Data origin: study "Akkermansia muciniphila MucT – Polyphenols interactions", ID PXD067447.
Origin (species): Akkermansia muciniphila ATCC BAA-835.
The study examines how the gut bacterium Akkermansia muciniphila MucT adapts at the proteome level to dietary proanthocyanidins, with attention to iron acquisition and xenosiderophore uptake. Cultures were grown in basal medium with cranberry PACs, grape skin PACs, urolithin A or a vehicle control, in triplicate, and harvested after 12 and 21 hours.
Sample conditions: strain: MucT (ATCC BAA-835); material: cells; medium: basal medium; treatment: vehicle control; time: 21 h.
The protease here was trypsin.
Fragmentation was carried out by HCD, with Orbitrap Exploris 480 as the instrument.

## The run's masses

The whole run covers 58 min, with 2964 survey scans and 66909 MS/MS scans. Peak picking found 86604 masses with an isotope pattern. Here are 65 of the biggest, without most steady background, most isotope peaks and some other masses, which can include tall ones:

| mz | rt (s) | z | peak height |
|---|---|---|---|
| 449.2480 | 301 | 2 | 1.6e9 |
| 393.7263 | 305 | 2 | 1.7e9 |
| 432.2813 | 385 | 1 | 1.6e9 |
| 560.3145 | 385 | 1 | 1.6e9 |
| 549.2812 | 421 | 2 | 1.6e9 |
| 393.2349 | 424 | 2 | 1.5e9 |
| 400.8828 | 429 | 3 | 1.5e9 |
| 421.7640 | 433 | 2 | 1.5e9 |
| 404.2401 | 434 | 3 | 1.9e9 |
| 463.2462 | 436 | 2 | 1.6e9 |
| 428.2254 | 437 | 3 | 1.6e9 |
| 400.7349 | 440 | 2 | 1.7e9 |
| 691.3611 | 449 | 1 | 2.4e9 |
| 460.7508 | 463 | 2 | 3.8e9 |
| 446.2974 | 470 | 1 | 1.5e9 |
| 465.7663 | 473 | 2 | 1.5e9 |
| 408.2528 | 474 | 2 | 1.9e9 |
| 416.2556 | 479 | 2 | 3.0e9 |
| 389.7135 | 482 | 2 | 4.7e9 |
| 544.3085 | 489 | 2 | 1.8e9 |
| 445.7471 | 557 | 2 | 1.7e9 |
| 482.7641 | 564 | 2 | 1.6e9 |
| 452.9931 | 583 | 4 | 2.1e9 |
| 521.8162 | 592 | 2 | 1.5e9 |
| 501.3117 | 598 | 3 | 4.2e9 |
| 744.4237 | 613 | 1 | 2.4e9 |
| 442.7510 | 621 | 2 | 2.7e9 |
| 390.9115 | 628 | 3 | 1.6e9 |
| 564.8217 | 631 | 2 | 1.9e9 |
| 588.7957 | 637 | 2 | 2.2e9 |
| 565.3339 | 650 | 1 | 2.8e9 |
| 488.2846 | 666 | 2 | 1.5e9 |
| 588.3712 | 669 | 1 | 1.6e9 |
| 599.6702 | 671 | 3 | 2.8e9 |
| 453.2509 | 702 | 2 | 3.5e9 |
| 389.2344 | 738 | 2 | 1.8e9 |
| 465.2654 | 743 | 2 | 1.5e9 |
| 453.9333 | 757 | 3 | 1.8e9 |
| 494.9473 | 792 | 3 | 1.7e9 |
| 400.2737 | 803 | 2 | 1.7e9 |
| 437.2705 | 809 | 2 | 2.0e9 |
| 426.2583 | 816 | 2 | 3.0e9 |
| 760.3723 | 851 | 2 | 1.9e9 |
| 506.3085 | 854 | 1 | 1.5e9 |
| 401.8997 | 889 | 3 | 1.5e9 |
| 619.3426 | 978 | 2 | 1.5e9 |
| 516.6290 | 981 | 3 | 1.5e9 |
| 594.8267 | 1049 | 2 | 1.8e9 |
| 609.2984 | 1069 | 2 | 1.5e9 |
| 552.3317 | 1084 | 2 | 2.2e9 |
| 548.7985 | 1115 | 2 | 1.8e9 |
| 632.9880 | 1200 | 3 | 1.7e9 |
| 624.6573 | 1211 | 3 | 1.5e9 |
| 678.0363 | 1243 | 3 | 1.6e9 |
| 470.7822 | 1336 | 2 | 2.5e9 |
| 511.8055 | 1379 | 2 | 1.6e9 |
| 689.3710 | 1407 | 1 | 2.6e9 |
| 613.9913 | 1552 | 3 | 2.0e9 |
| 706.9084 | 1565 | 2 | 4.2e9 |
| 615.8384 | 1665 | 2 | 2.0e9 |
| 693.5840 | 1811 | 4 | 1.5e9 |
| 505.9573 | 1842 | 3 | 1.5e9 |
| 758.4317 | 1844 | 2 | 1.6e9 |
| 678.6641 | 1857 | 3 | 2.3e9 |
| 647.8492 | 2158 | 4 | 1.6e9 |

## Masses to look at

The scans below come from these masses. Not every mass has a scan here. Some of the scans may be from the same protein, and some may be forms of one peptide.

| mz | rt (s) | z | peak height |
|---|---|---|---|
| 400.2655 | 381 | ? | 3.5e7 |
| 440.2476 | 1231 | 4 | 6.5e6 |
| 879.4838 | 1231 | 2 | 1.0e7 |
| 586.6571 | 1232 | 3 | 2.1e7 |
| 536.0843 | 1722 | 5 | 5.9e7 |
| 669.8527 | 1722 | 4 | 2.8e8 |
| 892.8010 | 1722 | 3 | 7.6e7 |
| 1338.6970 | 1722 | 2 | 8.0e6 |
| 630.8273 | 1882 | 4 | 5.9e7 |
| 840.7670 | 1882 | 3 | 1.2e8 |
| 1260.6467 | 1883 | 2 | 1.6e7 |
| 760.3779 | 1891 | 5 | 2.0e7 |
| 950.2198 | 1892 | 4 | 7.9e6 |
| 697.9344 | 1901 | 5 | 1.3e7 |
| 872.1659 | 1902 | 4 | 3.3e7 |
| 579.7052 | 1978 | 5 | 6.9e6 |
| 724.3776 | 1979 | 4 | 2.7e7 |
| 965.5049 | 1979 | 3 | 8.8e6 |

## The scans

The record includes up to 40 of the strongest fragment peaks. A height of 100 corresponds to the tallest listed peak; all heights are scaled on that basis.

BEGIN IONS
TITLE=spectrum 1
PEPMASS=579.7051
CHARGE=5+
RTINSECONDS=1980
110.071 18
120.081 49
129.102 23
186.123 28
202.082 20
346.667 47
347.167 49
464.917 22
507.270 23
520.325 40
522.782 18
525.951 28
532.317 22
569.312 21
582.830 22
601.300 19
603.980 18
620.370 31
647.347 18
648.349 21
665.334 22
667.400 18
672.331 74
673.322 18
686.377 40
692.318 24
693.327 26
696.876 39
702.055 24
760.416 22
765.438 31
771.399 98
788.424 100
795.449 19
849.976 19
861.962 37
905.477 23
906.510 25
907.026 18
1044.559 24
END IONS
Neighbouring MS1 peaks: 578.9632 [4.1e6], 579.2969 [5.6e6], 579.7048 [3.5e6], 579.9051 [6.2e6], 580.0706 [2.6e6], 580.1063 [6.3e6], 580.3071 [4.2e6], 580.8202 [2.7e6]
Shortlist:
1. ETRVDAVLSNSFGFGGHNSSVIVKRFA	probable
What each peak is:
| m/z | ion |
|---|---|
| 110.07 | H immonium |
| 120.08 | F immonium |
| 202.08 | SN internal |
| 525.95 | y15^3+ |
| 601.30 | b5 |
| 603.98 | y17^3+ |
| 672.33 | b6 |
| 686.38 | y13^2+ |
| 771.40 | b7 |
| 788.42 | y15^2+ |
| 861.96 | y16^2+ |
| 905.48 | y17^2+ |

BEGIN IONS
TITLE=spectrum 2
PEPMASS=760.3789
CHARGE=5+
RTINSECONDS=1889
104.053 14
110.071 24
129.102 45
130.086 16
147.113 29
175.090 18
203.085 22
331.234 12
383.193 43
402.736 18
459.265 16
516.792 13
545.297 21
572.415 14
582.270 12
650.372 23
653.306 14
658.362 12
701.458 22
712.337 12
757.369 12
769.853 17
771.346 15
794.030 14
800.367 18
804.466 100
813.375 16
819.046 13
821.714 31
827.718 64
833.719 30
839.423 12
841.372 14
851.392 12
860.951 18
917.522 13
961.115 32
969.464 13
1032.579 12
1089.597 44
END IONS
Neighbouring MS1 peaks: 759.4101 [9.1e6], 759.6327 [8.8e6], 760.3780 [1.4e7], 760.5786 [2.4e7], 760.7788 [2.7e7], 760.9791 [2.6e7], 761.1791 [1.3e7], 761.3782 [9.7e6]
Shortlist:
1. MALEHAGMKPEDIDYVNTHGTSTPLGDICEIKAIK	secure
What each peak is:
| m/z | ion |
|---|---|
| 104.05 | M immonium |
| 110.07 | H immonium |
| 129.10 | y1-18 |
| 130.09 | y1-17 |
| 147.11 | y1 |
| 175.09 | a2 |
| 203.09 | b2 |
| 331.23 | y3 |
| 383.19 | PLGD internal |
| 402.74 | y7^2+ |
| 516.79 | y9^2+ |
| 545.30 | y10^2+ |
| 572.42 | y5 |
| 582.27 | b5 |
| 650.37 | y12^2+ |
| 653.31 | b6 |
| 701.46 | y6 |
| 712.34 | b13^2+ |
| 769.85 | b14^2+ |
| 804.47 | y7 |
| 813.38 | a8 |
| 833.72 | b23^3+ |
| 841.37 | b8 |
| 851.39 | b15^2+ |
| 961.12 | b27^3+ |
| 969.46 | b9 |
| 1032.58 | y9 |
| 1089.60 | y10 |

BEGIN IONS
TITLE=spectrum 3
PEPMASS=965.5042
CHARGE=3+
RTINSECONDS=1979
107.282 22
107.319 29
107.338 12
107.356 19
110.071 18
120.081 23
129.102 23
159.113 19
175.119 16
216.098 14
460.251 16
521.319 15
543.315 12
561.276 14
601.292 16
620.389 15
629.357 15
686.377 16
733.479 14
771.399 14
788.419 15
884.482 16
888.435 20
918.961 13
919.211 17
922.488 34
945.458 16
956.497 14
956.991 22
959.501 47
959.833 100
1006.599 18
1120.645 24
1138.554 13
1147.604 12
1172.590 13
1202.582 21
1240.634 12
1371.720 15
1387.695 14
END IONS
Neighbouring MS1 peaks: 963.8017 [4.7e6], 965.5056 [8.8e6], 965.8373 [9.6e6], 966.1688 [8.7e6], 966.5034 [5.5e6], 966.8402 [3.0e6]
The same neutral mass as scan 1, in a different charge state and at about the same time. Recurring here: scan 1's b5, b7, y13^2+ and y15^2+.
Shortlist:
1. ETRVDAVLSNSFGFGGHNSSVIVKRFA	probable
What each peak is:
| m/z | ion |
|---|---|
| 110.07 | H immonium |
| 120.08 | F immonium |
| 521.32 | y4 |
| 601.29 | b5 |
| 620.39 | y5 |
| 629.36 | y11^2+ |
| 686.38 | y13^2+ |
| 771.40 | b7 |
| 788.42 | y15^2+ |
| 884.48 | b8 |
| 922.49 | y26^3+ |
| 959.50 | prec-18^3+ |
| 959.83 | prec-17^3+ |
| 1006.60 | y9 |
| 1120.65 | y10 |
| 1147.60 | y22^2+ |
| 1172.59 | b11 |

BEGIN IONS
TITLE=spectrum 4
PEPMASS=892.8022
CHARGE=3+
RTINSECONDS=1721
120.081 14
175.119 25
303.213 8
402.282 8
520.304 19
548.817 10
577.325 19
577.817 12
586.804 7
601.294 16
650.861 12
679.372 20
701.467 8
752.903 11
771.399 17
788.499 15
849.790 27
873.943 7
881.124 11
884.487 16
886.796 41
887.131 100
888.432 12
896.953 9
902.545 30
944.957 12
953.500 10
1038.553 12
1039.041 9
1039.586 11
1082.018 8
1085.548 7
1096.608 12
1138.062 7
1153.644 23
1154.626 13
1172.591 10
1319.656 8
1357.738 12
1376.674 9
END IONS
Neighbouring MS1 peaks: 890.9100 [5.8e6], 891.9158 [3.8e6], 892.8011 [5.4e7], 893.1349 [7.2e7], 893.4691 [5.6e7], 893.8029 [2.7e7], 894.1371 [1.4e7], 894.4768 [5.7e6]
Relative to scan 1, this peptide measures about 218.10 Da lighter. Shared peaks include scan 1's b5 and b7. Shifted by that mass, divided by the ion's charge: scan 1's y13^2+ to 577.33 (y11^2+ here), y15^2+ to 679.37 (y13^2+ here), y16^2+ to 752.90 (y14^2+ here).
Shortlist:
1. ETRVDAVLSNSFGFGGHNSSVIVKR	secure
What each peak is:
| m/z | ion |
|---|---|
| 120.08 | F immonium |
| 175.12 | y1 |
| 303.21 | y2 |
| 402.28 | y3 |
| 520.30 | y9^2+ |
| 548.82 | y10^2+ |
| 577.33 | y11^2+ |
| 586.80 | b11^2+ |
| 601.29 | b5 |
| 650.86 | y12^2+ |
| 679.37 | y13^2+ |
| 701.47 | y6 |
| 752.90 | y14^2+ |
| 771.40 | b7 |
| 788.50 | y7 |
| 849.79 | y24^3+ |
| 884.49 | b8 |
| 886.80 | prec-18^3+ |
| 887.13 | prec-17^3+ |
| 888.43 | y17-17^2+ |
| 896.95 | y17^2+ |
| 902.55 | y8 |
| 944.96 | b18^2+ |
| 953.50 | y18^2+ |
| 1038.55 | y20^2+ |
| 1039.59 | y9 |
| 1085.55 | b10 |
| 1096.61 | y10 |
| 1138.06 | b22^2+ |
| 1153.64 | y11 |
| 1172.59 | b11 |
| 1319.66 | b12 |
| 1357.74 | y13 |
| 1376.67 | b13 |

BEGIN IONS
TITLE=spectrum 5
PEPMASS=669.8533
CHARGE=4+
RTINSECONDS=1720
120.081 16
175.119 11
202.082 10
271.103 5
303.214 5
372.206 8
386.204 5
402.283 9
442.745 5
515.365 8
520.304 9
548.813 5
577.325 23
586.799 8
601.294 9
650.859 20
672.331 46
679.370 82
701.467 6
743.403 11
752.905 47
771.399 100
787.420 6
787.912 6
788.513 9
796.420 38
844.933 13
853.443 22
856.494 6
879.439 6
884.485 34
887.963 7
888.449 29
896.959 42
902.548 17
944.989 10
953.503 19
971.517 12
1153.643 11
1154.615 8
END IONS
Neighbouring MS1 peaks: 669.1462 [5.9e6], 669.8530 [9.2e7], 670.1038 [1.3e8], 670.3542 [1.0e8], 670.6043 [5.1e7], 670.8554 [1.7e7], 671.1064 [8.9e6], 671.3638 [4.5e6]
The same neutral mass as scan 4, in a different charge state and at about the same time. The peaks in common include scan 4's y10^2+, y11, y11^2+, y12^2+, y13^2+, y14^2+, y17^2+ and y18^2+.
Shortlist:
1. ETRVDAVLSNSFGFGGHNSSVIVKR	secure
What each peak is:
| m/z | ion |
|---|---|
| 120.08 | F immonium |
| 175.12 | y1 |
| 202.08 | SN internal |
| 303.21 | y2 |
| 386.20 | b7^2+ |
| 402.28 | y3 |
| 442.75 | b8^2+ |
| 515.37 | y4 |
| 520.30 | y9^2+ |
| 548.81 | y10^2+ |
| 577.33 | y11^2+ |
| 586.80 | b11^2+ |
| 601.29 | b5 |
| 650.86 | y12^2+ |
| 672.33 | b6 |
| 679.37 | y13^2+ |
| 701.47 | y6 |
| 743.40 | a7 |
| 752.91 | y14^2+ |
| 771.40 | b7 |
| 787.42 | y15-18^2+ |
| 787.91 | y15-17^2+ |
| 796.42 | y15^2+ |
| 844.93 | y16-17^2+ |
| 853.44 | y16^2+ |
| 856.49 | a8 |
| 884.49 | b8 |
| 888.45 | y17-17^2+ |
| 896.96 | y17^2+ |
| 902.55 | y8 |
| 944.99 | y18-17^2+ |
| 953.50 | y18^2+ |
| 971.52 | b9 |
| 1153.64 | y11 |

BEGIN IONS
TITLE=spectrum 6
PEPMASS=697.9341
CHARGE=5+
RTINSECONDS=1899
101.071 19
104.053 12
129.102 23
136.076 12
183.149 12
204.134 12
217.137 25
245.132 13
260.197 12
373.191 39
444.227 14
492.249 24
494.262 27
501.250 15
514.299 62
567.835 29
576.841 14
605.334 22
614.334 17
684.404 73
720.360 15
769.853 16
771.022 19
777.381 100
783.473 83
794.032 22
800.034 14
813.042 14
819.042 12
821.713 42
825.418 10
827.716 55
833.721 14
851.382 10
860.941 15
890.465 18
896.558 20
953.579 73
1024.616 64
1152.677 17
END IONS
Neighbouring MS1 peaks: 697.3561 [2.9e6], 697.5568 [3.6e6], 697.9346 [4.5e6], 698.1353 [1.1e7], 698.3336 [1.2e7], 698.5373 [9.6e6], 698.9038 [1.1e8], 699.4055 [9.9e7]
Relative to scan 2, the neutral mass is about 312.22 Da lighter. Shared peaks include that scan's b14^2+, b15^2+ and b23^3+. Shifted by that mass, divided by the ion's charge: scan 2's y5 to 260.20 (y2 here), y7 to 492.25 (y4 here), y9 to 720.36 (y6 here), y10 to 777.38 (y7 here), y12^2+ to 494.26 (y9^2+ here).
Shortlist:
1. MALEHAGMKPEDIDYVNTHGTSTPLGDICEIK	probable
What each peak is:
| m/z | ion |
|---|---|
| 104.05 | M immonium |
| 129.10 | y1-18 |
| 136.08 | Y immonium |
| 260.20 | y2 |
| 492.25 | y4 |
| 494.26 | y9^2+ |
| 605.33 | y5 |
| 720.36 | y6 |
| 769.85 | b14^2+ |
| 771.02 | b21^3+ |
| 777.38 | y7 |
| 800.03 | b22^3+ |
| 833.72 | b23^3+ |
| 851.38 | b15^2+ |
| 890.47 | y8 |
Probable second peptide in the scan: MLQAGIVGLPNVGK/2 at m/z 698.91, with y2 204.13, b2 245.13, b3 373.19, b4 444.23, b5 501.25, y5 514.30, b6 614.33, y7 684.40, y8 783.47, y9 896.56, y10 953.58, y11 1024.62, y12 1152.68

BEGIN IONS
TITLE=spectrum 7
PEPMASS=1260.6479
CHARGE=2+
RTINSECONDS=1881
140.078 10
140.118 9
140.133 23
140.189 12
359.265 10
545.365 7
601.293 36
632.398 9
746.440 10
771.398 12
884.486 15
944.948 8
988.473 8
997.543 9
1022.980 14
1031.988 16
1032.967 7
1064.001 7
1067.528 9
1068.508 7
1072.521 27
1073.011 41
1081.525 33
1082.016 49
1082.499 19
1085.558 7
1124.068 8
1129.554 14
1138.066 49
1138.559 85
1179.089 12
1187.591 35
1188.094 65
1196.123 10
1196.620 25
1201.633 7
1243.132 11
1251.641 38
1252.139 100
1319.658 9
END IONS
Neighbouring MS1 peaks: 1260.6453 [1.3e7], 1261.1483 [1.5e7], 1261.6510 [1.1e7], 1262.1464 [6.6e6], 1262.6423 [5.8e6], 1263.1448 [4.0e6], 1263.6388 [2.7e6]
Against scan 5, the neutral mass is about 156.10 Da lighter. Recurring here: scan 5's b5, b7 and b8. Moved by the same mass: scan 5's y4 to 359.27 (y3 here), y6 to 545.37 (y5 here), y8 to 746.44 (y7 here), y11 to 997.54 (y10 here).
Shortlist:
1. ETRVDAVLSNSFGFGGHNSSVIVK	secure
What each peak is:
| m/z | ion |
|---|---|
| 359.27 | y3 |
| 545.37 | y5 |
| 601.29 | b5 |
| 632.40 | y6 |
| 746.44 | y7 |
| 771.40 | b7 |
| 884.49 | b8 |
| 944.95 | b18^2+ |
| 988.47 | b19^2+ |
| 997.54 | y10 |
| 1022.98 | b20-18^2+ |
| 1031.99 | b20^2+ |
| 1072.52 | b21-18^2+ |
| 1073.01 | b21-17^2+ |
| 1081.53 | b21^2+ |
| 1085.56 | b10 |
| 1129.55 | b22-17^2+ |
| 1138.07 | b22^2+ |
| 1138.56 | b22^2+ iso1 |
| 1179.09 | b23-17^2+ |
| 1187.59 | b23^2+ |
| 1188.09 | b23^2+ iso1 |
| 1196.12 | y23^2+ |
| 1196.62 | y23^2+ iso1 |
| 1201.63 | y12 |
| 1251.64 | prec-18^2+ |
| 1252.14 | prec-17^2+ |
| 1319.66 | b12 |

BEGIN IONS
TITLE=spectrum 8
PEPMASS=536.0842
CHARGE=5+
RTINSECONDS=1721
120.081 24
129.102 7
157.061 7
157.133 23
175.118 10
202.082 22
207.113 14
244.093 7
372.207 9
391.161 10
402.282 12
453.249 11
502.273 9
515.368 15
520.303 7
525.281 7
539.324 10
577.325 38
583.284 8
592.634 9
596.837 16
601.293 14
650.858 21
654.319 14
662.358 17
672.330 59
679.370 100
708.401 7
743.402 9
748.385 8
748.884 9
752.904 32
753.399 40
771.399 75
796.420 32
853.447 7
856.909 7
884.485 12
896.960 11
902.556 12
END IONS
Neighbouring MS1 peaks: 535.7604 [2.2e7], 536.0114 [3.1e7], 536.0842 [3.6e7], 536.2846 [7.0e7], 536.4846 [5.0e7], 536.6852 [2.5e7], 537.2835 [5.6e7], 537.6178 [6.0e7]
The same neutral mass as scan 4, at another charge and at about the same time. Recurring here: that scan's y1, y3, y9^2+, y11^2+, y12^2+, y13^2+, y14^2+ and y17^2+.
Shortlist:
1. ETRVDAVLSNSFGFGGHNSSVIVKR	secure
What each peak is:
| m/z | ion |
|---|---|
| 120.08 | F immonium |
| 175.12 | y1 |
| 202.08 | SN internal |
| 402.28 | y3 |
| 453.25 | y13^3+ |
| 502.27 | y14^3+ |
| 515.37 | y4 |
| 520.30 | y9^2+ |
| 577.33 | y11^2+ |
| 583.28 | b5-18 |
| 601.29 | b5 |
| 650.86 | y12^2+ |
| 654.32 | b6-18 |
| 672.33 | b6 |
| 679.37 | y13^2+ |
| 743.40 | a7 |
| 752.90 | y14^2+ |
| 771.40 | b7 |
| 796.42 | y15^2+ |
| 853.45 | y16^2+ |
| 884.49 | b8 |
| 896.96 | y17^2+ |

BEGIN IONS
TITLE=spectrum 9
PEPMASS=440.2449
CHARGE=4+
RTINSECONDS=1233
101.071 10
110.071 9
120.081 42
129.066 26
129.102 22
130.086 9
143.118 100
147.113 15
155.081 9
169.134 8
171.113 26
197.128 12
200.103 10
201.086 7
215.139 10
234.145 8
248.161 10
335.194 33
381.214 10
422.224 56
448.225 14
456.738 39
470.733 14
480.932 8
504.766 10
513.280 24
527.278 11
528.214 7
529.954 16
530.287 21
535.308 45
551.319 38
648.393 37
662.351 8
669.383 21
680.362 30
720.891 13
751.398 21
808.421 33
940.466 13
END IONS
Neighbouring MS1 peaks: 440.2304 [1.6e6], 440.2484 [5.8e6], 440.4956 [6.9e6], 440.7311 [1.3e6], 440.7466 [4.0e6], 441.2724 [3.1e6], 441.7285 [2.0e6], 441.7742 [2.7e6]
Shortlist:
1. AVFGDHAKNGLLISSTK	secure
What each peak is:
| m/z | ion |
|---|---|
| 110.07 | H immonium |
| 120.08 | F immonium |
| 129.10 | y1-18 |
| 130.09 | y1-17 |
| 143.12 | a2 |
| 147.11 | y1 |
| 171.11 | b2 |
| 248.16 | y2 |
| 335.19 | y3 |
| 422.22 | y4 |
| 470.73 | b9^2+ |
| 480.93 | y14^3+ |
| 529.95 | y15^3+ |
| 530.29 | y15^3+ iso1 |
| 535.31 | y5 |
| 648.39 | y6 |
| 720.89 | y14^2+ |
| 940.47 | b9 |
Probable second peptide in the scan: AGAEGLFSK/2 at m/z 440.23, with b2 129.07, b3 200.10, y2 234.15, y3 381.21, y5 551.32, y6 680.36, y7 751.40, y8 808.42

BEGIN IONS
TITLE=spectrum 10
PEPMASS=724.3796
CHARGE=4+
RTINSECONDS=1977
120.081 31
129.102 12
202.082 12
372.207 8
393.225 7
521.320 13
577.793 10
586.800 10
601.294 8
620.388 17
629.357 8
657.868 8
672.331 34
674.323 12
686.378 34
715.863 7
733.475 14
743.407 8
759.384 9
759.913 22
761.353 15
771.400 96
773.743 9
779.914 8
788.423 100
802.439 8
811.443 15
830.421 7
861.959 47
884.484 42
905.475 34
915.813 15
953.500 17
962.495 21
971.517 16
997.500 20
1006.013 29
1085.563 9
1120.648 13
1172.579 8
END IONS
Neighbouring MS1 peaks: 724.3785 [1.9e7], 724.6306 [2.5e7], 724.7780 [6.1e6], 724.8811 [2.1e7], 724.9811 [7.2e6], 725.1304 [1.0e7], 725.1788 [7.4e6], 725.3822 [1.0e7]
The same neutral mass as scan 1, in a different charge state and at about the same time. Recurring here: that scan's b5, b6, b7, y13^2+, y15^2+, y16^2+ and y17^2+.
Shortlist:
1. ETRVDAVLSNSFGFGGHNSSVIVKRFA	secure
What each peak is:
| m/z | ion |
|---|---|
| 120.08 | F immonium |
| 202.08 | SN internal |
| 393.23 | y3 |
| 521.32 | y4 |
| 577.79 | b11-18^2+ |
| 586.80 | b11^2+ |
| 601.29 | b5 |
| 620.39 | y5 |
| 629.36 | y11^2+ |
| 657.87 | y12^2+ |
| 672.33 | b6 |
| 686.38 | y13^2+ |
| 733.48 | y6 |
| 743.41 | a7 |
| 759.91 | y14^2+ |
| 771.40 | b7 |
| 779.91 | y15-17^2+ |
| 788.42 | y15^2+ |
| 861.96 | y16^2+ |
| 884.48 | b8 |
| 905.48 | y17^2+ |
| 953.50 | b9-18 |
| 962.50 | y18^2+ |
| 971.52 | b9 |
| 997.50 | y19-17^2+ |
| 1006.01 | y19^2+ |
| 1085.56 | b10 |
| 1120.65 | y10 |

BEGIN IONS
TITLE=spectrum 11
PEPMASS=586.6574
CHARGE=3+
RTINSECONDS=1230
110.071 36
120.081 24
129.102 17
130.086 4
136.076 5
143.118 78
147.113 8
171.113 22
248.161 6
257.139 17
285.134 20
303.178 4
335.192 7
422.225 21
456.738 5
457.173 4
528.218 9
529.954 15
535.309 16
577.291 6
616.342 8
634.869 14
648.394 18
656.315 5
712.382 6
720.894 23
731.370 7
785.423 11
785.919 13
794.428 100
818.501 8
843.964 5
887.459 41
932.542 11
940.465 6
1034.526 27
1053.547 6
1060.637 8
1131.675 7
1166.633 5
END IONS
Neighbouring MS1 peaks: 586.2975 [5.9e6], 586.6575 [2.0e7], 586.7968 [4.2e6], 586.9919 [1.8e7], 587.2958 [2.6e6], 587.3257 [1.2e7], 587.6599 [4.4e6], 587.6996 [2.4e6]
Same neutral mass as scan 9, at another charge and at about the same time. Shared peaks include scan 9's y1, y2, y3, y4, y5, y6, y14^2+ and y15^3+.
Shortlist:
1. AVFGDHAKNGLLISSTK	secure
What each peak is:
| m/z | ion |
|---|---|
| 110.07 | H immonium |
| 120.08 | F immonium |
| 129.10 | y1-18 |
| 130.09 | y1-17 |
| 143.12 | a2 |
| 147.11 | y1 |
| 171.11 | b2 |
| 248.16 | y2 |
| 335.19 | y3 |
| 422.23 | y4 |
| 529.95 | y15^3+ |
| 535.31 | y5 |
| 634.87 | y12^2+ |
| 648.39 | y6 |
| 712.38 | b14^2+ |
| 720.89 | y14^2+ |
| 785.42 | y15-18^2+ |
| 785.92 | y15-17^2+ |
| 794.43 | y15^2+ |
| 818.50 | y8 |
| 843.96 | y16^2+ |
| 932.54 | y9 |
| 940.47 | b9 |
| 1060.64 | y10 |
| 1131.68 | y11 |
Probable second peptide in the scan: HFGVDLEQAR/2 at m/z 586.30, with b2 285.13, y5 616.34, y6 731.37, y8 887.46, y9 1034.53

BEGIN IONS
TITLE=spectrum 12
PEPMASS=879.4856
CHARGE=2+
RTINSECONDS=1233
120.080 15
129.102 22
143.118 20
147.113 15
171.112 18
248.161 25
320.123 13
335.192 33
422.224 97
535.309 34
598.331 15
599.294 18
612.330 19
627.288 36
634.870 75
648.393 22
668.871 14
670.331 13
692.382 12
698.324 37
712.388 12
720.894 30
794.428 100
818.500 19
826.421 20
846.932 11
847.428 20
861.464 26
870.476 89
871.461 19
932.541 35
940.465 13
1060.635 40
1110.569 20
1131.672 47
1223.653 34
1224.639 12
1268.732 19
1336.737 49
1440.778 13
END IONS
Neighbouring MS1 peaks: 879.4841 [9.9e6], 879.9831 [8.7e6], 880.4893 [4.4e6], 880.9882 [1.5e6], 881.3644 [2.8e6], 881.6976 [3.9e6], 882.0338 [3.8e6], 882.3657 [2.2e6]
Same neutral mass as scan 9, at another charge and at about the same time. Recurring here: scan 9's b9, y1, y2, y3, y4, y5, y6 and y14^2+.
Shortlist:
1. AVFGDHAKNGLLISSTK	secure
What each peak is:
| m/z | ion |
|---|---|
| 120.08 | F immonium |
| 129.10 | y1-18 |
| 143.12 | a2 |
| 147.11 | y1 |
| 171.11 | b2 |
| 248.16 | y2 |
| 320.12 | FGD internal |
| 335.19 | y3 |
| 422.22 | y4 |
| 535.31 | y5 |
| 599.29 | a6 |
| 612.33 | b12^2+ |
| 627.29 | b6 |
| 634.87 | y12^2+ |
| 648.39 | y6 |
| 668.87 | b13^2+ |
| 670.33 | a7 |
| 692.38 | y13^2+ |
| 698.32 | b7 |
| 712.39 | b14^2+ |
| 720.89 | y14^2+ |
| 794.43 | y15^2+ |
| 818.50 | y8 |
| 826.42 | b8 |
| 870.48 | prec-18^2+ |
| 932.54 | y9 |
| 940.47 | b9 |
| 1060.64 | y10 |
| 1110.57 | b11 |
| 1131.67 | y11 |
| 1223.65 | b12 |
| 1268.73 | y12 |
| 1336.74 | b13 |
| 1440.78 | y14 |

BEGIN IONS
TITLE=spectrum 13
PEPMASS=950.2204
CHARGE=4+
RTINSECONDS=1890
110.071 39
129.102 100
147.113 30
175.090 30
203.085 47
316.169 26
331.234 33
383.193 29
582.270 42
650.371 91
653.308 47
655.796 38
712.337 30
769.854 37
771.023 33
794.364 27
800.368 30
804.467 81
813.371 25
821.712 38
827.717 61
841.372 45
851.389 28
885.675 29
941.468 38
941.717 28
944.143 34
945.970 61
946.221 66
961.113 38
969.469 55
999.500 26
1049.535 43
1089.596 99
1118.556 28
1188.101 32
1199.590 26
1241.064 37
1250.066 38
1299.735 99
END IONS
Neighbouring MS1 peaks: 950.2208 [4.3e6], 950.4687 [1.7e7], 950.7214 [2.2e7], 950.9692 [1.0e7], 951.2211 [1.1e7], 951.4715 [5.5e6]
Same neutral mass as scan 2, in a different charge state and at about the same time. The peaks in common include scan 2's b14^2+, b15^2+, b27^3+, y1, y3, y7, y10 and y12^2+.
Shortlist:
1. MALEHAGMKPEDIDYVNTHGTSTPLGDICEIKAIK	secure
What each peak is:
| m/z | ion |
|---|---|
| 110.07 | H immonium |
| 129.10 | y1-18 |
| 147.11 | y1 |
| 175.09 | a2 |
| 203.09 | b2 |
| 316.17 | b3 |
| 331.23 | y3 |
| 383.19 | PLGD internal |
| 582.27 | b5 |
| 650.37 | y12^2+ |
| 653.31 | b6 |
| 655.80 | b12^2+ |
| 712.34 | b13^2+ |
| 769.85 | b14^2+ |
| 771.02 | b21^3+ |
| 804.47 | y7 |
| 813.37 | a8 |
| 841.37 | b8 |
| 851.39 | b15^2+ |
| 941.47 | a9 |
| 945.97 | prec-17^4+ |
| 946.22 | prec-17^4+ iso1 |
| 961.11 | b27^3+ |
| 969.47 | b9 |
| 1089.60 | y10 |
| 1118.56 | y31^3+ |
| 1188.10 | y22^2+ |
| 1241.06 | b23-18^2+ |
| 1250.07 | b23^2+ |
| 1299.74 | y12 |

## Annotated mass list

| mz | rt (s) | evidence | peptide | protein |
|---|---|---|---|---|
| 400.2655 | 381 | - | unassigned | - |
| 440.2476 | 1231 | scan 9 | AVFGDHAKNGLLISSTK | 3-oxoacyl-[acyl-carrier-protein] synthase 2 (B2UKM8) |
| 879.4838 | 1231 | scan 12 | AVFGDHAKNGLLISSTK | 3-oxoacyl-[acyl-carrier-protein] synthase 2 (B2UKM8) |
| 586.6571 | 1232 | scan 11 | AVFGDHAKNGLLISSTK | 3-oxoacyl-[acyl-carrier-protein] synthase 2 (B2UKM8) |
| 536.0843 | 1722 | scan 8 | ETRVDAVLSNSFGFGGHNSSVIVKR | 3-oxoacyl-[acyl-carrier-protein] synthase 2 (B2UKM8) |
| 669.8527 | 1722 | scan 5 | ETRVDAVLSNSFGFGGHNSSVIVKR | 3-oxoacyl-[acyl-carrier-protein] synthase 2 (B2UKM8) |
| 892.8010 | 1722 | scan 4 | ETRVDAVLSNSFGFGGHNSSVIVKR | 3-oxoacyl-[acyl-carrier-protein] synthase 2 (B2UKM8) |
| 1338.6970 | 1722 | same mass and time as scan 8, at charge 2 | ETRVDAVLSNSFGFGGHNSSVIVKR | 3-oxoacyl-[acyl-carrier-protein] synthase 2 (B2UKM8) |
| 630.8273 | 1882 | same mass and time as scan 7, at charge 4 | ETRVDAVLSNSFGFGGHNSSVIVK | 3-oxoacyl-[acyl-carrier-protein] synthase 2 (B2UKM8) |
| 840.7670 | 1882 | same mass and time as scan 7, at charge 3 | ETRVDAVLSNSFGFGGHNSSVIVK | 3-oxoacyl-[acyl-carrier-protein] synthase 2 (B2UKM8) |
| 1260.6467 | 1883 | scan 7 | ETRVDAVLSNSFGFGGHNSSVIVK | 3-oxoacyl-[acyl-carrier-protein] synthase 2 (B2UKM8) |
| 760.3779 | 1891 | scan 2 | MALEHAGMKPEDIDYVNTHGTSTPLGDICEIKAIK | 3-oxoacyl-[acyl-carrier-protein] synthase 2 (B2UKM8) |
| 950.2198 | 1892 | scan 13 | MALEHAGMKPEDIDYVNTHGTSTPLGDICEIKAIK | 3-oxoacyl-[acyl-carrier-protein] synthase 2 (B2UKM8) |
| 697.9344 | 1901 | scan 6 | MALEHAGMKPEDIDYVNTHGTSTPLGDICEIK | 3-oxoacyl-[acyl-carrier-protein] synthase 2 (B2UKM8) |
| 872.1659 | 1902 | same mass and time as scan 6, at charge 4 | MALEHAGMKPEDIDYVNTHGTSTPLGDICEIK | 3-oxoacyl-[acyl-carrier-protein] synthase 2 (B2UKM8) |
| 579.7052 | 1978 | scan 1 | ETRVDAVLSNSFGFGGHNSSVIVKRFA | 3-oxoacyl-[acyl-carrier-protein] synthase 2 (B2UKM8) |
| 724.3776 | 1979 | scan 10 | ETRVDAVLSNSFGFGGHNSSVIVKRFA | 3-oxoacyl-[acyl-carrier-protein] synthase 2 (B2UKM8) |
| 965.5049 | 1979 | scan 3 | ETRVDAVLSNSFGFGGHNSSVIVKRFA | 3-oxoacyl-[acyl-carrier-protein] synthase 2 (B2UKM8) |

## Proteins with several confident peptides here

- Scans 1, 2, 3, 4, 5, 6, 7, 8, 9, 10, 11, 12 and 13: 6 peptides of 3-oxoacyl-[acyl-carrier-protein] synthase 2 (Amuc_1327, B2UKM8). These scans cover residues 287-338 and 389-415 of its 415 residues.